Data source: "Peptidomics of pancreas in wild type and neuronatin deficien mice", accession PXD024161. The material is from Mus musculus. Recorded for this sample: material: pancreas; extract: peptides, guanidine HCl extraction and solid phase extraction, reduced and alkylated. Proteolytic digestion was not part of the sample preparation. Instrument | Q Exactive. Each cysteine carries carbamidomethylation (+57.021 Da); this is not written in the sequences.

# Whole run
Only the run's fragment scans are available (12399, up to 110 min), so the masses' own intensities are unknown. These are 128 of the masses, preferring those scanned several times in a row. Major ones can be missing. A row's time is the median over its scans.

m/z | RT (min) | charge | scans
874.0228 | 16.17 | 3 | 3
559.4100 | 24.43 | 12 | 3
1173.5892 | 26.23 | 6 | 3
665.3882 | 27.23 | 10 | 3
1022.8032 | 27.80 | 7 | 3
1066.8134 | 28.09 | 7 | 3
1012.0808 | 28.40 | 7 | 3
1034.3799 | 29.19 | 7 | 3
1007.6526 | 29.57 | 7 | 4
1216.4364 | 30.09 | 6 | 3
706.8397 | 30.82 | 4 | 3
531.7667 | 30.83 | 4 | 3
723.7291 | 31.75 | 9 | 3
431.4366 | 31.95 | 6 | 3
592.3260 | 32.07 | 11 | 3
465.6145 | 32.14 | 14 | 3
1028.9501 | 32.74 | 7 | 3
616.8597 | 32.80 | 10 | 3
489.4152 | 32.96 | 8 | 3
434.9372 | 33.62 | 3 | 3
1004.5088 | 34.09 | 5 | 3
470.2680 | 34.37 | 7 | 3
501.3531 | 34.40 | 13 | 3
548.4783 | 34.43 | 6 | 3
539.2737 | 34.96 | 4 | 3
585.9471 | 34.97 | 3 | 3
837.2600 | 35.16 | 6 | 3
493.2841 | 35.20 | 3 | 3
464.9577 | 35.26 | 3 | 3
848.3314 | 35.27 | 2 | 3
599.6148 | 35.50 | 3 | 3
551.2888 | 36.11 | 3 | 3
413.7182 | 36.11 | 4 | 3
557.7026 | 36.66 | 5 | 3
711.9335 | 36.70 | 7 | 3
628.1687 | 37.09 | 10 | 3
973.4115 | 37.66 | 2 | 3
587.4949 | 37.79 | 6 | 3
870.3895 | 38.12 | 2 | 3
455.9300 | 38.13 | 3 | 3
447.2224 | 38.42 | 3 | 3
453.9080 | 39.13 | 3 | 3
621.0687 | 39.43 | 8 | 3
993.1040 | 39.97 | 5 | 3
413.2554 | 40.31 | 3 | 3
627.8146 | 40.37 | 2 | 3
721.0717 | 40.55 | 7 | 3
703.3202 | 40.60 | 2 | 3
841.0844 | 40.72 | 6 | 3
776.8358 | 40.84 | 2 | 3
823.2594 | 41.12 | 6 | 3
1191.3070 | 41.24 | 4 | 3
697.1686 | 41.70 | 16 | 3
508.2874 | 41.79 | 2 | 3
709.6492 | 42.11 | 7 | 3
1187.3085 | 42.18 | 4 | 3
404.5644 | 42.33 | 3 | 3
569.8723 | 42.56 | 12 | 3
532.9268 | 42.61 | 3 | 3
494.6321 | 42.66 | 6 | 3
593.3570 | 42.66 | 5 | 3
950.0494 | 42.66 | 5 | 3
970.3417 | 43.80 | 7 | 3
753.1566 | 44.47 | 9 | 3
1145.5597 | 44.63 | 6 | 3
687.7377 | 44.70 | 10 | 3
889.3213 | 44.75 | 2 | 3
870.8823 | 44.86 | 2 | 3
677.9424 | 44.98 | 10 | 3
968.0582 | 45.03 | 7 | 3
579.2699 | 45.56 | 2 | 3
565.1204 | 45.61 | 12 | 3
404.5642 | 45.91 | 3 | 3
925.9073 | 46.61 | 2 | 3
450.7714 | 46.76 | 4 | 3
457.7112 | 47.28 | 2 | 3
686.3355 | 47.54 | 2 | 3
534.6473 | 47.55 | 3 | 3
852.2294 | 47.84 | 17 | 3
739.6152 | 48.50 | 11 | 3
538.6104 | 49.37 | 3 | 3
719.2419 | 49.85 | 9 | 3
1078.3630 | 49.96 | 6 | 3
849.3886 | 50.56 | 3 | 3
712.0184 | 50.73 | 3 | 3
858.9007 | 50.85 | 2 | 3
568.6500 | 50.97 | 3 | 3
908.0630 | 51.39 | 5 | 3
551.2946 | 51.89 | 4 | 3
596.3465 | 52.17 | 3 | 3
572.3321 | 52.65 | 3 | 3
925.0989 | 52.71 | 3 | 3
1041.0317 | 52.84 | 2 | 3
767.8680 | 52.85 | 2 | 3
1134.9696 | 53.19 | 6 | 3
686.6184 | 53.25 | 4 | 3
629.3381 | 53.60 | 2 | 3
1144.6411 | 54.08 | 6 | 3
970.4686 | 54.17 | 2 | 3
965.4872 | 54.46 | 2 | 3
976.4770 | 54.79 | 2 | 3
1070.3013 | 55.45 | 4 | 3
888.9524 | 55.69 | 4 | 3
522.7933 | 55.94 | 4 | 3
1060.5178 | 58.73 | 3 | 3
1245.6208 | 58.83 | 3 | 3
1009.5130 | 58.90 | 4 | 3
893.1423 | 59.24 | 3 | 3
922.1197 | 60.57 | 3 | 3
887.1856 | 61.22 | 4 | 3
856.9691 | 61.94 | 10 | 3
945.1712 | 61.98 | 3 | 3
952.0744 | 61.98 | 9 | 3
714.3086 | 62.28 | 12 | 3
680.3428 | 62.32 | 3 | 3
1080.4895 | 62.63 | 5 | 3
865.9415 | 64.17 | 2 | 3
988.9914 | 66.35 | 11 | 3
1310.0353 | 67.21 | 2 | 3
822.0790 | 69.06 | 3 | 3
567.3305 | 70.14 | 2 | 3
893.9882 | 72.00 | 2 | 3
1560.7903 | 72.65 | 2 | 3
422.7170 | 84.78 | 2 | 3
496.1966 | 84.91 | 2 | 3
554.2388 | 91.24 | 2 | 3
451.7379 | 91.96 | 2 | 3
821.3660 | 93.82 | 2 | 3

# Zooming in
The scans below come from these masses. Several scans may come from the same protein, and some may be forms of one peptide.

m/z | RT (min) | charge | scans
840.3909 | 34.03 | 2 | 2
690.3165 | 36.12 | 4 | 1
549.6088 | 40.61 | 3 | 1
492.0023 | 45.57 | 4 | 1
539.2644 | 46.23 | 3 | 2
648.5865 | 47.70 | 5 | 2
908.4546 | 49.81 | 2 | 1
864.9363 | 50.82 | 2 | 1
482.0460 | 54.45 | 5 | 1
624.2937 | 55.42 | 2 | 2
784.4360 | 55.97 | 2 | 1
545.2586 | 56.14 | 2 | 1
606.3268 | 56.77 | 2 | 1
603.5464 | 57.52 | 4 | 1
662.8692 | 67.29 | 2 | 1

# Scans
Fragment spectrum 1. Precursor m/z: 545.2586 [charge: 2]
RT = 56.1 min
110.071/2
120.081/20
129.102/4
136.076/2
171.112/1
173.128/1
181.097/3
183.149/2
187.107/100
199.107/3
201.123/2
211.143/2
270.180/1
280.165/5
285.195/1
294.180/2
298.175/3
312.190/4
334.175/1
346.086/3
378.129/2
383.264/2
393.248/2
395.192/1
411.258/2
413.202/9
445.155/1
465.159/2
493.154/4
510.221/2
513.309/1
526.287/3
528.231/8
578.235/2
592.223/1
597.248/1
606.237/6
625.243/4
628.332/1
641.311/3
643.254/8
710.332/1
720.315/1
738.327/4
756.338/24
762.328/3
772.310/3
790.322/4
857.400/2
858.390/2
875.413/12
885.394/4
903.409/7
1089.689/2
Peak assignments:
187.107: y2
334.175: y3
211.143: b2
312.190: b3
411.258: b4
526.287: b5
641.311: b6
756.338: b7
903.409: b8
294.180: b3-H2O
393.248: b4-H2O
738.327: b7-H2O
885.394: b8-H2O
183.149: a2
383.264: a4
875.413: a8
171.112: PT-CO internal
173.128: TV-CO internal
181.097: PT-H2O internal
199.107: PT internal
201.123: TV internal
280.165: PTV-H2O internal
298.175: PTV internal
346.086: DDD internal
378.129: DDF internal
413.202: PTVD internal
445.155: VDDD internal
493.154: DDDF internal
528.231: PTVDD internal
643.254: PTVDDD internal
120.081: imm F
Suggested sequence: LPTVDDDFPA
P(correct): 98%
Protein: Chymotrypsinogen B (Ctrb1, Q9CR35)

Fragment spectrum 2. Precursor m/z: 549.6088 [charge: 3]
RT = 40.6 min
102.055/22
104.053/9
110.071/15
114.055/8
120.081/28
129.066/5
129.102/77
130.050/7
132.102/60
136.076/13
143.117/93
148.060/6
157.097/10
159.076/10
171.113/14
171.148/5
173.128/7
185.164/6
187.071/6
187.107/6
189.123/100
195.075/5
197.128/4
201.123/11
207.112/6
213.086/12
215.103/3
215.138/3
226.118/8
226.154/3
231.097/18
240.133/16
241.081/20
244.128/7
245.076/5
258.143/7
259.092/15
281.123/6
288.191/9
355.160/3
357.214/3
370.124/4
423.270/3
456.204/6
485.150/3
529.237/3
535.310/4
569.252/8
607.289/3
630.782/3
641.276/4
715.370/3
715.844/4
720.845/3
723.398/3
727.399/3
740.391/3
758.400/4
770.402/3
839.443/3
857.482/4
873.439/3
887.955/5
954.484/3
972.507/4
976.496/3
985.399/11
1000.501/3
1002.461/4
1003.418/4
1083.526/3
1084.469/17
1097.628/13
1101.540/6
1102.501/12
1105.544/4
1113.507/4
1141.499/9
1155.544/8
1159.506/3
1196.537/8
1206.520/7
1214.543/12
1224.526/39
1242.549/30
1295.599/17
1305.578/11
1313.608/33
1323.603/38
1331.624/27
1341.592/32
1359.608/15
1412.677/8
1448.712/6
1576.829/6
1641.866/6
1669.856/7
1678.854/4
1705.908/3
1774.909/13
Peak assignments:
132.102: y1
189.123: y2
288.191: y3
259.092: b2
1003.418: b8
1159.506: b10
630.782: b11 2+
171.113: y2-H2O
241.081: b2-H2O
370.124: b3-H2O
485.150: b4-H2O
985.399: b8-H2O
1084.469: b9-H2O
1141.499: b10-H2O
1242.549: b11-H2O
720.845: b13-H2O 2+
102.055: a1
231.097: a2
240.133: VGT-H2O internal
258.143: VGT internal
357.214: VGTV internal
Suggested sequence: EEEDKKEDVGTVVGI
P(correct): 99%
Protein: Endoplasmic reticulum chaperone BiP (Hspa5, P20029)

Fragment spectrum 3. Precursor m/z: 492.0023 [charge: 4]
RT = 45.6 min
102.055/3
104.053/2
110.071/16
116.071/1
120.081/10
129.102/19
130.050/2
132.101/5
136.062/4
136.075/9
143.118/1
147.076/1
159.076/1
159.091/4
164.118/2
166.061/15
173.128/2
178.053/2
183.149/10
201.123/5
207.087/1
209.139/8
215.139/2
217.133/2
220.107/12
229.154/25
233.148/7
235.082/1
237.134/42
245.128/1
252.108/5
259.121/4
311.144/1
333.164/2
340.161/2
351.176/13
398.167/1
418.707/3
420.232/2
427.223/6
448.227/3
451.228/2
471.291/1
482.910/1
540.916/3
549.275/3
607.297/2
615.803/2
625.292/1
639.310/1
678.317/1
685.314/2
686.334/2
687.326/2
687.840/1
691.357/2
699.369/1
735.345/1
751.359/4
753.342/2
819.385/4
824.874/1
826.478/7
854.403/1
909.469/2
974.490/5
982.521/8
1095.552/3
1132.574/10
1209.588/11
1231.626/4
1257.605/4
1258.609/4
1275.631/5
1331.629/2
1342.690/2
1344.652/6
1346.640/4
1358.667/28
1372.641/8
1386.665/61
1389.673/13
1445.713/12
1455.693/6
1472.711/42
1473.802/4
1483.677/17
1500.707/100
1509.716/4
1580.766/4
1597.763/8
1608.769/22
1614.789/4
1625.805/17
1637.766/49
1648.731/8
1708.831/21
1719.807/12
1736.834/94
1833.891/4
Peak assignments:
132.101: y1
229.154: y2
237.134: b2
351.176: b3
448.227: b4
691.357: b6
974.490: b8
1445.713: b11
1608.769: b12
1736.834: b13
1833.891: b14
1257.605: y9-NH3
333.164: b3-H2O
1719.807: b13-NH3
209.139: a2
420.232: a4
1708.831: a13
102.055: imm E
110.071: imm H
136.075: imm Y
159.091: imm W
1258.609: y9-NH3 M+1
Suggested sequence: VHNPSRPWWERYQPI
P(correct): 99%
Protein: Pancreatic alpha-amylase 2a5 (Amy2a5, P00688)

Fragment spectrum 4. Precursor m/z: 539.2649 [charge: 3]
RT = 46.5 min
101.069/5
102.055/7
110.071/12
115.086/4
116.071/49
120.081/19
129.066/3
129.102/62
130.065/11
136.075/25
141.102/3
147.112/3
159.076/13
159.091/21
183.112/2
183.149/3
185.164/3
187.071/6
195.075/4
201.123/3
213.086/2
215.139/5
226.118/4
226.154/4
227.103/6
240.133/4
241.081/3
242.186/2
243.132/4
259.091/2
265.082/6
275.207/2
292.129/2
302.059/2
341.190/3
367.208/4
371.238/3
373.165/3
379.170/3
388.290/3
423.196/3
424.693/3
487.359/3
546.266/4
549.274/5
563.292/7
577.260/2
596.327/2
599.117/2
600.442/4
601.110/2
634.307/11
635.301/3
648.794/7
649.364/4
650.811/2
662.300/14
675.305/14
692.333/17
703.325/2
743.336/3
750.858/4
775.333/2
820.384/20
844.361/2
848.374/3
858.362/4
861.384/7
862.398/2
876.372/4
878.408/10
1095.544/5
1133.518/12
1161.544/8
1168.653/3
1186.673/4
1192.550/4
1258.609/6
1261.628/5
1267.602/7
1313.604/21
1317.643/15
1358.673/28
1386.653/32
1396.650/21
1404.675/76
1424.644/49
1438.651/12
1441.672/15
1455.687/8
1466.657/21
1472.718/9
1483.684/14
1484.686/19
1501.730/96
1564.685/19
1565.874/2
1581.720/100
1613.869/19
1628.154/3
Peak assignments:
116.071: y1
563.292: y4
692.333: y5
878.408: y6
1161.544: y8
1317.643: y9
1404.675: y10
1501.730: y11
750.858: b11 2+
226.118: y2-H2O
227.103: y2-NH3
546.266: y4-NH3
675.305: y5-NH3
861.384: y6-NH3
650.811: y9-NH3 2+
1386.653: y10-H2O
195.075: b2-NH3
1192.550: b9-NH3
1483.684: b11-NH3
341.190: PSR internal
102.055: imm E
136.075: imm Y
159.091: imm W
1484.686: b11-NH3 M+1
Suggested sequence: NPSRPWWERYQP
P(correct): 99%
Protein: Pancreatic alpha-amylase 2a5 (Amy2a5, P00688)

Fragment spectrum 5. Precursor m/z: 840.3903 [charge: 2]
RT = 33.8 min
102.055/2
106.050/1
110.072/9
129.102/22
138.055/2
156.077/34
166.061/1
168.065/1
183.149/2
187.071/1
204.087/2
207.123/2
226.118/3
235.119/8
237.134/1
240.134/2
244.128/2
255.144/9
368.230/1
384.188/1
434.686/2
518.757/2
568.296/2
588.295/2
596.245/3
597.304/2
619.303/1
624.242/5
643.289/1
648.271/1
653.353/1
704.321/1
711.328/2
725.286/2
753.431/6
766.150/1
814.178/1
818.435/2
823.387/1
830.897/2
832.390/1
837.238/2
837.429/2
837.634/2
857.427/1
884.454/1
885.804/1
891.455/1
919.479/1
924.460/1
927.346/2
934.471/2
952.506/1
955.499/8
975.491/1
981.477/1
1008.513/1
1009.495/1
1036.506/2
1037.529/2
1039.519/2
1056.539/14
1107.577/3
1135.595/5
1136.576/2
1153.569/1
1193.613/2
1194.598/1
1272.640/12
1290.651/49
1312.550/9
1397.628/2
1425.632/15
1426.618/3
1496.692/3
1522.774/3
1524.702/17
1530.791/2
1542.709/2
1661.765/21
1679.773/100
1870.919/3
Peak assignments:
156.077: y1
255.144: y2
368.230: y3
753.431: y7
955.499: y9
1056.539: y10
1193.613: y11
597.304: y11 2+
1290.651: y12
624.242: b5
725.286: b6
927.346: b8
1312.550: b12
1425.632: b13
1524.702: b14
237.134: y2-H2O
1039.519: y10-NH3
588.295: y11-H2O 2+
1272.640: y12-H2O
648.271: b12-NH3 2+
704.321: b13-H2O 2+
596.245: a5
1679.773: prec
207.123: PH-CO internal
235.119: PH internal
110.072: imm H
Suggested sequence: (-17.03)-QYDPHTSDGRTAIVH
P(correct): 99%
Protein: Pancreatic alpha-amylase 2a5 (Amy2a5, P00688)

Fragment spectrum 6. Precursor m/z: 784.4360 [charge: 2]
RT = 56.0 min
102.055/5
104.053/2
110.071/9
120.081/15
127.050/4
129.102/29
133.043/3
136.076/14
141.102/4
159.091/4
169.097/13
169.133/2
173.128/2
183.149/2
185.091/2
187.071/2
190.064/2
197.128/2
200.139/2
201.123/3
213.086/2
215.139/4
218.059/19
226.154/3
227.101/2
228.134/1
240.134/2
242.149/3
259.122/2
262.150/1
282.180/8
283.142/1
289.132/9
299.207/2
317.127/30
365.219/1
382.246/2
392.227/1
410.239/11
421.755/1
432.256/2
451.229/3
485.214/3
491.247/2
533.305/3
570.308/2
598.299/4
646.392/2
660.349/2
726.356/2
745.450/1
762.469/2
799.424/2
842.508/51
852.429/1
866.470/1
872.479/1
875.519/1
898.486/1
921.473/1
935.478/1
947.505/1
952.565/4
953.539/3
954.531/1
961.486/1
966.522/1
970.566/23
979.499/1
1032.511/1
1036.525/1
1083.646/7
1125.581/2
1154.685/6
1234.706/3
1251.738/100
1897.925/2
Peak assignments:
262.150: y2
432.256: y4
533.305: y5
646.392: y6
745.450: y7
842.508: y8
421.755: y8 2+
970.566: y9
1083.646: y10
1154.685: y11
1251.738: y12
218.059: b2
317.127: b3
485.214: b5
598.299: b6
726.356: b7
952.565: y9-H2O
953.539: y9-NH3
1234.706: y12-NH3
133.043: a1
190.064: a2
289.132: a3
570.308: a6
141.102: PA-CO internal
169.097: PA internal
169.133: VP-CO internal
173.128: LS-CO internal
197.128: VP internal
201.123: LS internal
215.139: LT internal
242.149: IQ internal
282.180: PAI internal
410.239: PAIQ internal
Suggested sequence: CGVPAIQPVLTGLSR
P(correct): 99%
Protein: Chymotrypsinogen B (Ctrb1, Q9CR35)

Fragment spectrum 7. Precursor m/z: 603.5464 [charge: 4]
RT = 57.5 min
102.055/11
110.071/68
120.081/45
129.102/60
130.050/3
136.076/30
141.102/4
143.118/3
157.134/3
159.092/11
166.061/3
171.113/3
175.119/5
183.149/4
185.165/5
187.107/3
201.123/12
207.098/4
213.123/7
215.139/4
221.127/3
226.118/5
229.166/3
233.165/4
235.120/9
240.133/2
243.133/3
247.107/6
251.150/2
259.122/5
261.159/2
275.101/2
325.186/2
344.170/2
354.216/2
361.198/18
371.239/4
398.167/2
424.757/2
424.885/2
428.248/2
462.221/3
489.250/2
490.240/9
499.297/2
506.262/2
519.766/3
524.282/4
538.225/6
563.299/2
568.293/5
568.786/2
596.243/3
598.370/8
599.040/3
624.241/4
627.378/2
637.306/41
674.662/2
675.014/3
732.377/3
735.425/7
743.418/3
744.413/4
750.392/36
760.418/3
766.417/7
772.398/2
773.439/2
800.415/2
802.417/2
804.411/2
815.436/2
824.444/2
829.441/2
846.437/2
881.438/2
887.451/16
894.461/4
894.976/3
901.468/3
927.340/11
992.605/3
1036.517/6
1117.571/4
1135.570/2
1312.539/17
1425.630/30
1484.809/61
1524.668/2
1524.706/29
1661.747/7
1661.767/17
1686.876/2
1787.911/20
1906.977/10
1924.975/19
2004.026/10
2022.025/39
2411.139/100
Compared with scan 5, this peptide measures about 731.39 Da heavier. Shared peaks include scan 5's b5, b8, b12, b13 and b14. Moved by the same mass: that scan's y1 to 887.451 (y6 here), y7 to 1484.809 (y12 here), y9 to 1686.876 (y14 here), y10 to 1787.911 (y15 here), y11 to 1924.975 (y16 here).
Peak assignments:
175.119: y1
361.198: y2
490.240: y3
637.306: y4
750.392: y5
887.451: y6
1484.809: y12
800.415: y13 2+
1686.876: y14
1787.911: y15
894.461: y15 2+
1924.975: y16
2022.025: y17
506.262: y17 4+
275.101: b2
624.241: b5
927.340: b8
1312.539: b12
1425.630: b13
1524.706: b14
1661.767: b15
344.170: y2-NH3
732.377: y5-H2O
1906.977: y16-H2O
2004.026: y17-H2O
247.107: a2
596.243: a5
599.040: prec-H2O 4+
2411.139: prec
233.165: LF-CO internal
235.120: PH internal
251.150: HL internal
261.159: LF internal
538.225: PHTSD internal
102.055: imm E
110.071: imm H
120.081: imm F
136.076: imm Y
159.092: imm W
Suggested sequence: (-17.03)-QYDPHTSDGRTAIVHLFEWR
P(correct): 99%
Protein: Pancreatic alpha-amylase 2a5 (Amy2a5, P00688)

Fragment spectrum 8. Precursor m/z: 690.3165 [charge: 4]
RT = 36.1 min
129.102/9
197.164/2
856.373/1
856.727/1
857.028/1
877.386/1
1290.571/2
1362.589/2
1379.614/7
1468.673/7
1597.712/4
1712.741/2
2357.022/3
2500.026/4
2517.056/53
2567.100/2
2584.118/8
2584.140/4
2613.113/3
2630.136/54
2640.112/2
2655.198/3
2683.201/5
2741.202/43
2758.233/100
Peak assignments:
1468.673: y12
1597.712: y13
1712.741: y14
2357.022: y20
2517.056: y21
2630.136: y22
877.386: y22 3+
1290.571: b11
2584.140: b21
2683.201: b22
2500.026: y21-NH3
2613.113: y22-NH3
2567.100: b21-NH3
2655.198: a22
1379.614: prec 2+
2758.233: prec
Suggested sequence: KICTRSGNEDEFRDMVTRCNNVG
P(correct): 90%
Protein: Pancreatic alpha-amylase 2a5 (Amy2a5, P00688)

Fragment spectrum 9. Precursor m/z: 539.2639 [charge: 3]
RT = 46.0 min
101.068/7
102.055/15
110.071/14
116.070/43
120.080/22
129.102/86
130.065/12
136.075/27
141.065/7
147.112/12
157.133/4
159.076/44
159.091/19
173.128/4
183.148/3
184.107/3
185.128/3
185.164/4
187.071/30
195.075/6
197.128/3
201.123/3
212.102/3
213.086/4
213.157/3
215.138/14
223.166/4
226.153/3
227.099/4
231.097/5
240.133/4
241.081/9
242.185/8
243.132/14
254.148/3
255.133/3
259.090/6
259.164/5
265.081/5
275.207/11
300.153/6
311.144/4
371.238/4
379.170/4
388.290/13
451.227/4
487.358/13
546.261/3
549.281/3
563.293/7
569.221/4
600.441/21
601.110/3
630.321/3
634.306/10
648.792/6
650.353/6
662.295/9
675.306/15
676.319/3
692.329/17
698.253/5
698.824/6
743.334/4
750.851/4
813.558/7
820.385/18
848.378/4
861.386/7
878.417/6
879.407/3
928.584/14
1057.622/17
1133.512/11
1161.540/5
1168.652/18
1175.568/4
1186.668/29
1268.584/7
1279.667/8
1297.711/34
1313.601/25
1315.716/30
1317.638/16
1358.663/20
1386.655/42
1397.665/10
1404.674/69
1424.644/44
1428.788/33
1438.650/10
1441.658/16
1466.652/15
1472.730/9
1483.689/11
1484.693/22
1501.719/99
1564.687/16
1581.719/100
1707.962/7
Same precursor as scan 4. The peaks in common include scan 4's y1, y4, y5, y6, y8, y9, y10 and y11.
Peak assignments:
116.070: y1
563.293: y4
692.329: y5
878.417: y6
1161.540: y8
1317.638: y9
1404.674: y10
1501.719: y11
212.102: b2
750.851: b11 2+
227.099: y2-NH3
546.261: y4-NH3
675.306: y5-NH3
861.386: y6-NH3
1386.655: y10-H2O
1484.693: y11-NH3
195.075: b2-NH3
1483.689: b11-NH3
184.107: a2
102.055: imm E
136.075: imm Y
159.091: imm W
Suggested sequence: NPSRPWWERYQP
P(correct): 99%
Protein: Pancreatic alpha-amylase 2a5 (Amy2a5, P00688)

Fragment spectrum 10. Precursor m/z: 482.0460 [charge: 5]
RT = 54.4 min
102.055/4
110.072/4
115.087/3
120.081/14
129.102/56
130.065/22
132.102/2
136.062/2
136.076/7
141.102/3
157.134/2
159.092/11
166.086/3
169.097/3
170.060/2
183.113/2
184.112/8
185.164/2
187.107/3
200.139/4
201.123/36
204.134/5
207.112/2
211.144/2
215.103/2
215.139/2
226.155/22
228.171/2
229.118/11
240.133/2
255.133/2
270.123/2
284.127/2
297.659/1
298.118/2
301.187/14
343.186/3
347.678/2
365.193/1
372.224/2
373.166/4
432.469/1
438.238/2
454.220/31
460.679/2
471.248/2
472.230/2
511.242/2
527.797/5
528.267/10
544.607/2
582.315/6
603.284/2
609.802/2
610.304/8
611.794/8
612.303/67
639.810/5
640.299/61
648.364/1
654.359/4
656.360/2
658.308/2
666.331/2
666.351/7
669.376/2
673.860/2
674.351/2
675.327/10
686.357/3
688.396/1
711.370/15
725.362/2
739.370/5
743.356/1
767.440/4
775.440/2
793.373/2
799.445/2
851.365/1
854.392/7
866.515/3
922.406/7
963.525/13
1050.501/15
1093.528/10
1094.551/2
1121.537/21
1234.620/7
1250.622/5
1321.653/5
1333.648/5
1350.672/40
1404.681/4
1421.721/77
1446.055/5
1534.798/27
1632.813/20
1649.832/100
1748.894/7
Peak assignments:
204.134: y2
301.187: y3
372.224: y4
648.364: y6
1093.528: y9
365.193: y9 3+
611.794: y10 2+
1350.672: y11
1421.721: y12
711.370: y12 2+
1534.798: y13
1649.832: y14
1748.894: y15
472.230: b3
658.308: b4
187.107: y2-NH3
603.284: y10-NH3 2+
1333.648: y11-NH3
1404.681: y12-NH3
1632.813: y14-NH3
298.118: b2-H2O
454.220: b3-H2O
640.299: b4-H2O
739.370: b5-H2O
854.392: b6-H2O
102.055: a1
141.102: AP-CO internal
169.097: AP internal
200.139: AK internal
201.123: DI-CO internal
215.103: VD internal
226.155: PK internal
229.118: DI internal
343.186: WR internal
136.076: imm Y
159.092: imm W
Suggested sequence: EWRWVDIAKECERYLAPKG
P(correct): 99%
Protein: Pancreatic alpha-amylase 2a5 (Amy2a5, P00688)

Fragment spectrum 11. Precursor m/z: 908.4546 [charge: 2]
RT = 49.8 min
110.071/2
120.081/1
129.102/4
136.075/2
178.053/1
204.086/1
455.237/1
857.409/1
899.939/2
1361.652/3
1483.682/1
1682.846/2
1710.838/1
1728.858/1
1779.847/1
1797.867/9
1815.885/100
Peak assignments:
1361.652: y10
455.237: b4
1710.838: b13
1483.682: b11-NH3
1682.846: a13
899.939: prec-NH3 2+
1815.885: prec
136.075: imm Y
Suggested sequence: NPSRPWWERYQPIS
P(correct): 60%
Protein: Pancreatic alpha-amylase 2a5 (Amy2a5, P00688), if the peptide is right

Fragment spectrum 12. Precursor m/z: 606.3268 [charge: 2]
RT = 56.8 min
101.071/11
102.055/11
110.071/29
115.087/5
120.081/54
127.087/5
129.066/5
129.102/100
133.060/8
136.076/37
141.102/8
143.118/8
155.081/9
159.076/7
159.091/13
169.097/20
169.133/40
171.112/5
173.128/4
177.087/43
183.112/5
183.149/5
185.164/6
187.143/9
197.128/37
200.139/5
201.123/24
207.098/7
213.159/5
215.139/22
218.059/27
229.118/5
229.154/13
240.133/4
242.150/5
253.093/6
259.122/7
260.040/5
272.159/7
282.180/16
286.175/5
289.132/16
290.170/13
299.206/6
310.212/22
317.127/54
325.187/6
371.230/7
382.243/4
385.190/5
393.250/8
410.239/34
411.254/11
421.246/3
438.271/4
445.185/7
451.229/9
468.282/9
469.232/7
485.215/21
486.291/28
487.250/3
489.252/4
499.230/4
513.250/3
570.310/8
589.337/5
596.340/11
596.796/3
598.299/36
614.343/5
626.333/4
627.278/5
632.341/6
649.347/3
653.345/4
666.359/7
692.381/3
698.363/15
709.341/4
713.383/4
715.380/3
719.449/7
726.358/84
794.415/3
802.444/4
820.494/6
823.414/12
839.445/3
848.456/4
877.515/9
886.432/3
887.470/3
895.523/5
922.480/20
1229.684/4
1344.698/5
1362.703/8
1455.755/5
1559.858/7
Relative to scan 6, the neutral mass is about 356.22 Da lighter. Shared peaks include scan 6's b2, b3, b5, b6 and b7. Shifted by that mass: that scan's y5 to 177.087 (y2 here), y6 to 290.170 (y3 here), y8 to 486.291 (y5 here), y9 to 614.343 (y6 here), y12 to 895.523 (y9 here).
Peak assignments:
177.087: y2
290.170: y3
486.291: y5
614.343: y6
895.523: y9
218.059: b2
317.127: b3
485.215: b5
598.299: b6
726.358: b7
823.414: b8
922.480: b9
159.076: y2-H2O
272.159: y3-H2O
371.230: y4-H2O
468.282: y5-H2O
596.340: y6-H2O
877.515: y9-H2O
289.132: a3
698.363: a7
282.180: PAI internal
310.212: PVL internal
325.187: QPV internal
410.239: PAIQ internal
438.271: IQPV internal
101.071: imm Q
Suggested sequence: CGVPAIQPVLTG
P(correct): 99%
Protein: Chymotrypsinogen B (Ctrb1, Q9CR35)

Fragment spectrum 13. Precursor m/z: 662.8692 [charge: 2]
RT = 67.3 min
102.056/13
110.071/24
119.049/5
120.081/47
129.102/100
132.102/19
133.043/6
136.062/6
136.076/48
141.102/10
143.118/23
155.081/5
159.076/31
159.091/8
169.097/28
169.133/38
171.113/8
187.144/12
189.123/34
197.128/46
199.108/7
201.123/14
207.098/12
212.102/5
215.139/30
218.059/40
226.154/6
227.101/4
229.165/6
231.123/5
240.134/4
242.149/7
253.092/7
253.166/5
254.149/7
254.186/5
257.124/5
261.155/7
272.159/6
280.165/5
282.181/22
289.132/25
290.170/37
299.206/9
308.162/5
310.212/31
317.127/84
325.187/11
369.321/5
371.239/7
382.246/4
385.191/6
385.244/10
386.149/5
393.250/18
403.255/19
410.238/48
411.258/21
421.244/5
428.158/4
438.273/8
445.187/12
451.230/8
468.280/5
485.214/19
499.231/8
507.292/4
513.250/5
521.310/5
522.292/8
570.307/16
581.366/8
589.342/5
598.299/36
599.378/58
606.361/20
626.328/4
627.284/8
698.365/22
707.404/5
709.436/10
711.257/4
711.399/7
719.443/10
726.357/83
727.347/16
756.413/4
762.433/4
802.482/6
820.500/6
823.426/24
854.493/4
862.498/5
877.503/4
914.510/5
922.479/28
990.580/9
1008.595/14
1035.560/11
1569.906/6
Compared with scan 12, the neutral mass is about 113.08 Da heavier. Shared peaks include that scan's b2, b3, b5, b6, b7 and b9. Shifted by that mass: scan 12's y2 to 290.170 (y3 here), y3 to 403.255 (y4 here), y5 to 599.378 (y6 here), y9 to 1008.595 (y10 here).
Peak assignments:
132.102: y1
189.123: y2
290.170: y3
403.255: y4
599.378: y6
1008.595: y10
218.059: b2
317.127: b3
485.214: b5
598.299: b6
726.357: b7
922.479: b9
1035.560: b10
171.113: y2-H2O
272.159: y3-H2O
385.244: y4-H2O
581.366: y6-H2O
133.043: a1
289.132: a3
570.307: a6
698.365: a7
254.149: GVP internal
282.181: PAI internal
310.212: PVL internal
325.187: QPV internal
410.238: PAIQ internal
411.258: PVLT internal
438.273: IQPV internal
468.280: PVLTG internal
507.292: PAIQP internal
606.361: PAIQPV internal
Suggested sequence: CGVPAIQPVLTGL
P(correct): 99%
Protein: Chymotrypsinogen B (Ctrb1, Q9CR35)

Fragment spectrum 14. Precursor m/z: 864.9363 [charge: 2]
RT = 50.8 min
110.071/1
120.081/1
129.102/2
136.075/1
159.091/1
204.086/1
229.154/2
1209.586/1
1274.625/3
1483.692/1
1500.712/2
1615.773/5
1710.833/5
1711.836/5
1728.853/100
Compared with scan 3, the neutral mass is about 236.12 Da lighter. The peaks in common include scan 3's y2. Moved by the same mass: scan 3's b11 to 1209.586 (b9 here), b13 to 1500.712 (b11 here).
Peak assignments:
229.154: y2
1274.625: y9
1209.586: b9
1500.712: b11
1483.692: b11-NH3
1728.853: prec
136.075: imm Y
159.091: imm W
Suggested sequence: NPSRPWWERYQPI
P(correct): 90%
Protein: Pancreatic alpha-amylase 2a5 (Amy2a5, P00688)

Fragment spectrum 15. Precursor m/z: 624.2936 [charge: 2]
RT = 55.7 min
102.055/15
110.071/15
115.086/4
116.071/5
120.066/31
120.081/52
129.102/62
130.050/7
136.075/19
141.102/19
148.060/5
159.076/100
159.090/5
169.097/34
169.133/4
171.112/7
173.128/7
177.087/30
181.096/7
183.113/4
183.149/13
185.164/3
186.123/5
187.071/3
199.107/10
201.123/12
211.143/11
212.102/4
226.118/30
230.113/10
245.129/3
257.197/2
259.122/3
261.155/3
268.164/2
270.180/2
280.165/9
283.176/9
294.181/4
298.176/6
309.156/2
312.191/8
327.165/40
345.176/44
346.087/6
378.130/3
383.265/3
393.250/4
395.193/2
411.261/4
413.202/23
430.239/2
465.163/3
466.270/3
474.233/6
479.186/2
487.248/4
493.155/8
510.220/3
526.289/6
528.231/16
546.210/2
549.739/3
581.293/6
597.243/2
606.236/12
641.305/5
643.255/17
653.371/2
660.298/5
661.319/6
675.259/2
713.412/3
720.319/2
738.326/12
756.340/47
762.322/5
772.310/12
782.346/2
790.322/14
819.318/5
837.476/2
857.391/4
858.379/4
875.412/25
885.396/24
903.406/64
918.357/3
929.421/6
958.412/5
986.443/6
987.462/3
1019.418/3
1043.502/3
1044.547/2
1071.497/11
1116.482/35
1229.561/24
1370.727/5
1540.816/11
Relative to scan 1, the neutral mass is about 158.07 Da heavier. Shared peaks include scan 1's b2, b3, b4, b5, b7 and b8. Moved by the same mass: scan 1's y2 to 345.176 (y4 here).
Peak assignments:
120.066: y1
177.087: y2
345.176: y4
211.143: b2
312.191: b3
411.261: b4
526.289: b5
756.340: b7
903.406: b8
1071.497: b10
102.055: y1-H2O
159.076: y2-H2O
230.113: y3-H2O
327.165: y4-H2O
474.233: y5-H2O
819.318: y8-H2O
1116.482: y11-H2O
294.181: b3-H2O
393.250: b4-H2O
738.326: b7-H2O
885.396: b8-H2O
183.149: a2
383.265: a4
875.412: a8
1043.502: a10
141.102: PA-CO internal
169.097: PA internal
171.112: PT-CO internal
173.128: TV-CO internal
181.096: PT-H2O internal
183.113: TV-H2O internal
199.107: PT internal
201.123: TV internal
226.118: PAG internal
245.129: FP internal
280.165: PTV-H2O internal
298.176: PTV internal
346.087: DDD internal
378.130: DDF internal
413.202: PTVD internal
493.155: DDDF internal
528.231: PTVDD internal
643.255: PTVDDD internal
120.081: imm F
Suggested sequence: LPTVDDDFPAGT
P(correct): 99%
Protein: Chymotrypsinogen B (Ctrb1, Q9CR35)

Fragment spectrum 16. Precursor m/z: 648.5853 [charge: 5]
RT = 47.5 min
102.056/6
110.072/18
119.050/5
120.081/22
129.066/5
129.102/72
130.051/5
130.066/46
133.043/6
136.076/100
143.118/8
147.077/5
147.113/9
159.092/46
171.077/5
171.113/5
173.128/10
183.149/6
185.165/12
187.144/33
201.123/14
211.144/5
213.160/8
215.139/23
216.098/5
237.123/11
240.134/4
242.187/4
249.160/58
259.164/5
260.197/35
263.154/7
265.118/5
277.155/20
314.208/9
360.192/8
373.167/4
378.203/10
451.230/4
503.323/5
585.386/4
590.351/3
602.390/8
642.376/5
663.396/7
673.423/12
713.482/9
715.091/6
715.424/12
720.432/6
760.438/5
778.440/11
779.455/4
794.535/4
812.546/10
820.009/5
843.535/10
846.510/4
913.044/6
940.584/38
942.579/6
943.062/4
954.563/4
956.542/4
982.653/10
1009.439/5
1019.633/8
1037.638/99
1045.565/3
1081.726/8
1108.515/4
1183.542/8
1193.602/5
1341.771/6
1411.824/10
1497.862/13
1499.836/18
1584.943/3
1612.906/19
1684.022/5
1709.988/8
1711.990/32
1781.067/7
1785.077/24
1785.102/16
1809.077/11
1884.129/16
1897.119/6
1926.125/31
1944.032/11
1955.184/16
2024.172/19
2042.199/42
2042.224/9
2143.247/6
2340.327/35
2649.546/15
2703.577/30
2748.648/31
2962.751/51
Peak assignments:
147.113: y1
260.197: y2
129.102: y1-H2O
242.187: y2-H2O
314.208: y5-H2O 2+
913.044: y14-NH3 2+
277.155: b5-H2O 2+
102.056: a1
Suggested sequence: EAKKNKRERKEERQKNRKKEKKELK
P(correct): 35%

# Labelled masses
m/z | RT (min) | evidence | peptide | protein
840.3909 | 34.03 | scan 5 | (-17.03)-QYDPHTSDGRTAIVH | Amy2a5
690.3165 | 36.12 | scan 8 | KICTRSGNEDEFRDMVTRCNNVG | Amy2a5
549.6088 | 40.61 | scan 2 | EEEDKKEDVGTVVGI | Hspa5
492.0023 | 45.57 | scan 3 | VHNPSRPWWERYQPI | Amy2a5
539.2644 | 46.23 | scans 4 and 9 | NPSRPWWERYQP | Amy2a5
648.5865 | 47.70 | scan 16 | EAKKNKRERKEERQKNRKKEKKELK (only a guess) | -
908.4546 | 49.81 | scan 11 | NPSRPWWERYQPIS (uncertain) | Amy2a5, if the peptide is right
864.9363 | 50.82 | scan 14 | NPSRPWWERYQPI | Amy2a5
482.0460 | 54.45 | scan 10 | EWRWVDIAKECERYLAPKG | Amy2a5
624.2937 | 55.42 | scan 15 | LPTVDDDFPAGT | Ctrb1
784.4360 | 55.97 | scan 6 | CGVPAIQPVLTGLSR | Ctrb1
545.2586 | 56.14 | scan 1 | LPTVDDDFPA | Ctrb1
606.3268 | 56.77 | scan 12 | CGVPAIQPVLTG | Ctrb1
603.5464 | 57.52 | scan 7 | (-17.03)-QYDPHTSDGRTAIVHLFEWR | Amy2a5
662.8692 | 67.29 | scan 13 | CGVPAIQPVLTGL | Ctrb1

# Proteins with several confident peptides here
- Scans 1, 6, 12, 13 and 15: 5 peptides of Chymotrypsinogen B (Ctrb1, Q9CR35). These scans cover residues 19-33 and 141-152 of its 263 residues.
- Scans 3, 4, 5, 7, 8, 9, 10 and 14: 7 peptides of Pancreatic alpha-amylase 2a5 (Amy2a5, P00688). These scans cover residues 16-51, 66-80 and 83-105 of its 508 residues. Scan 11 may belong here too.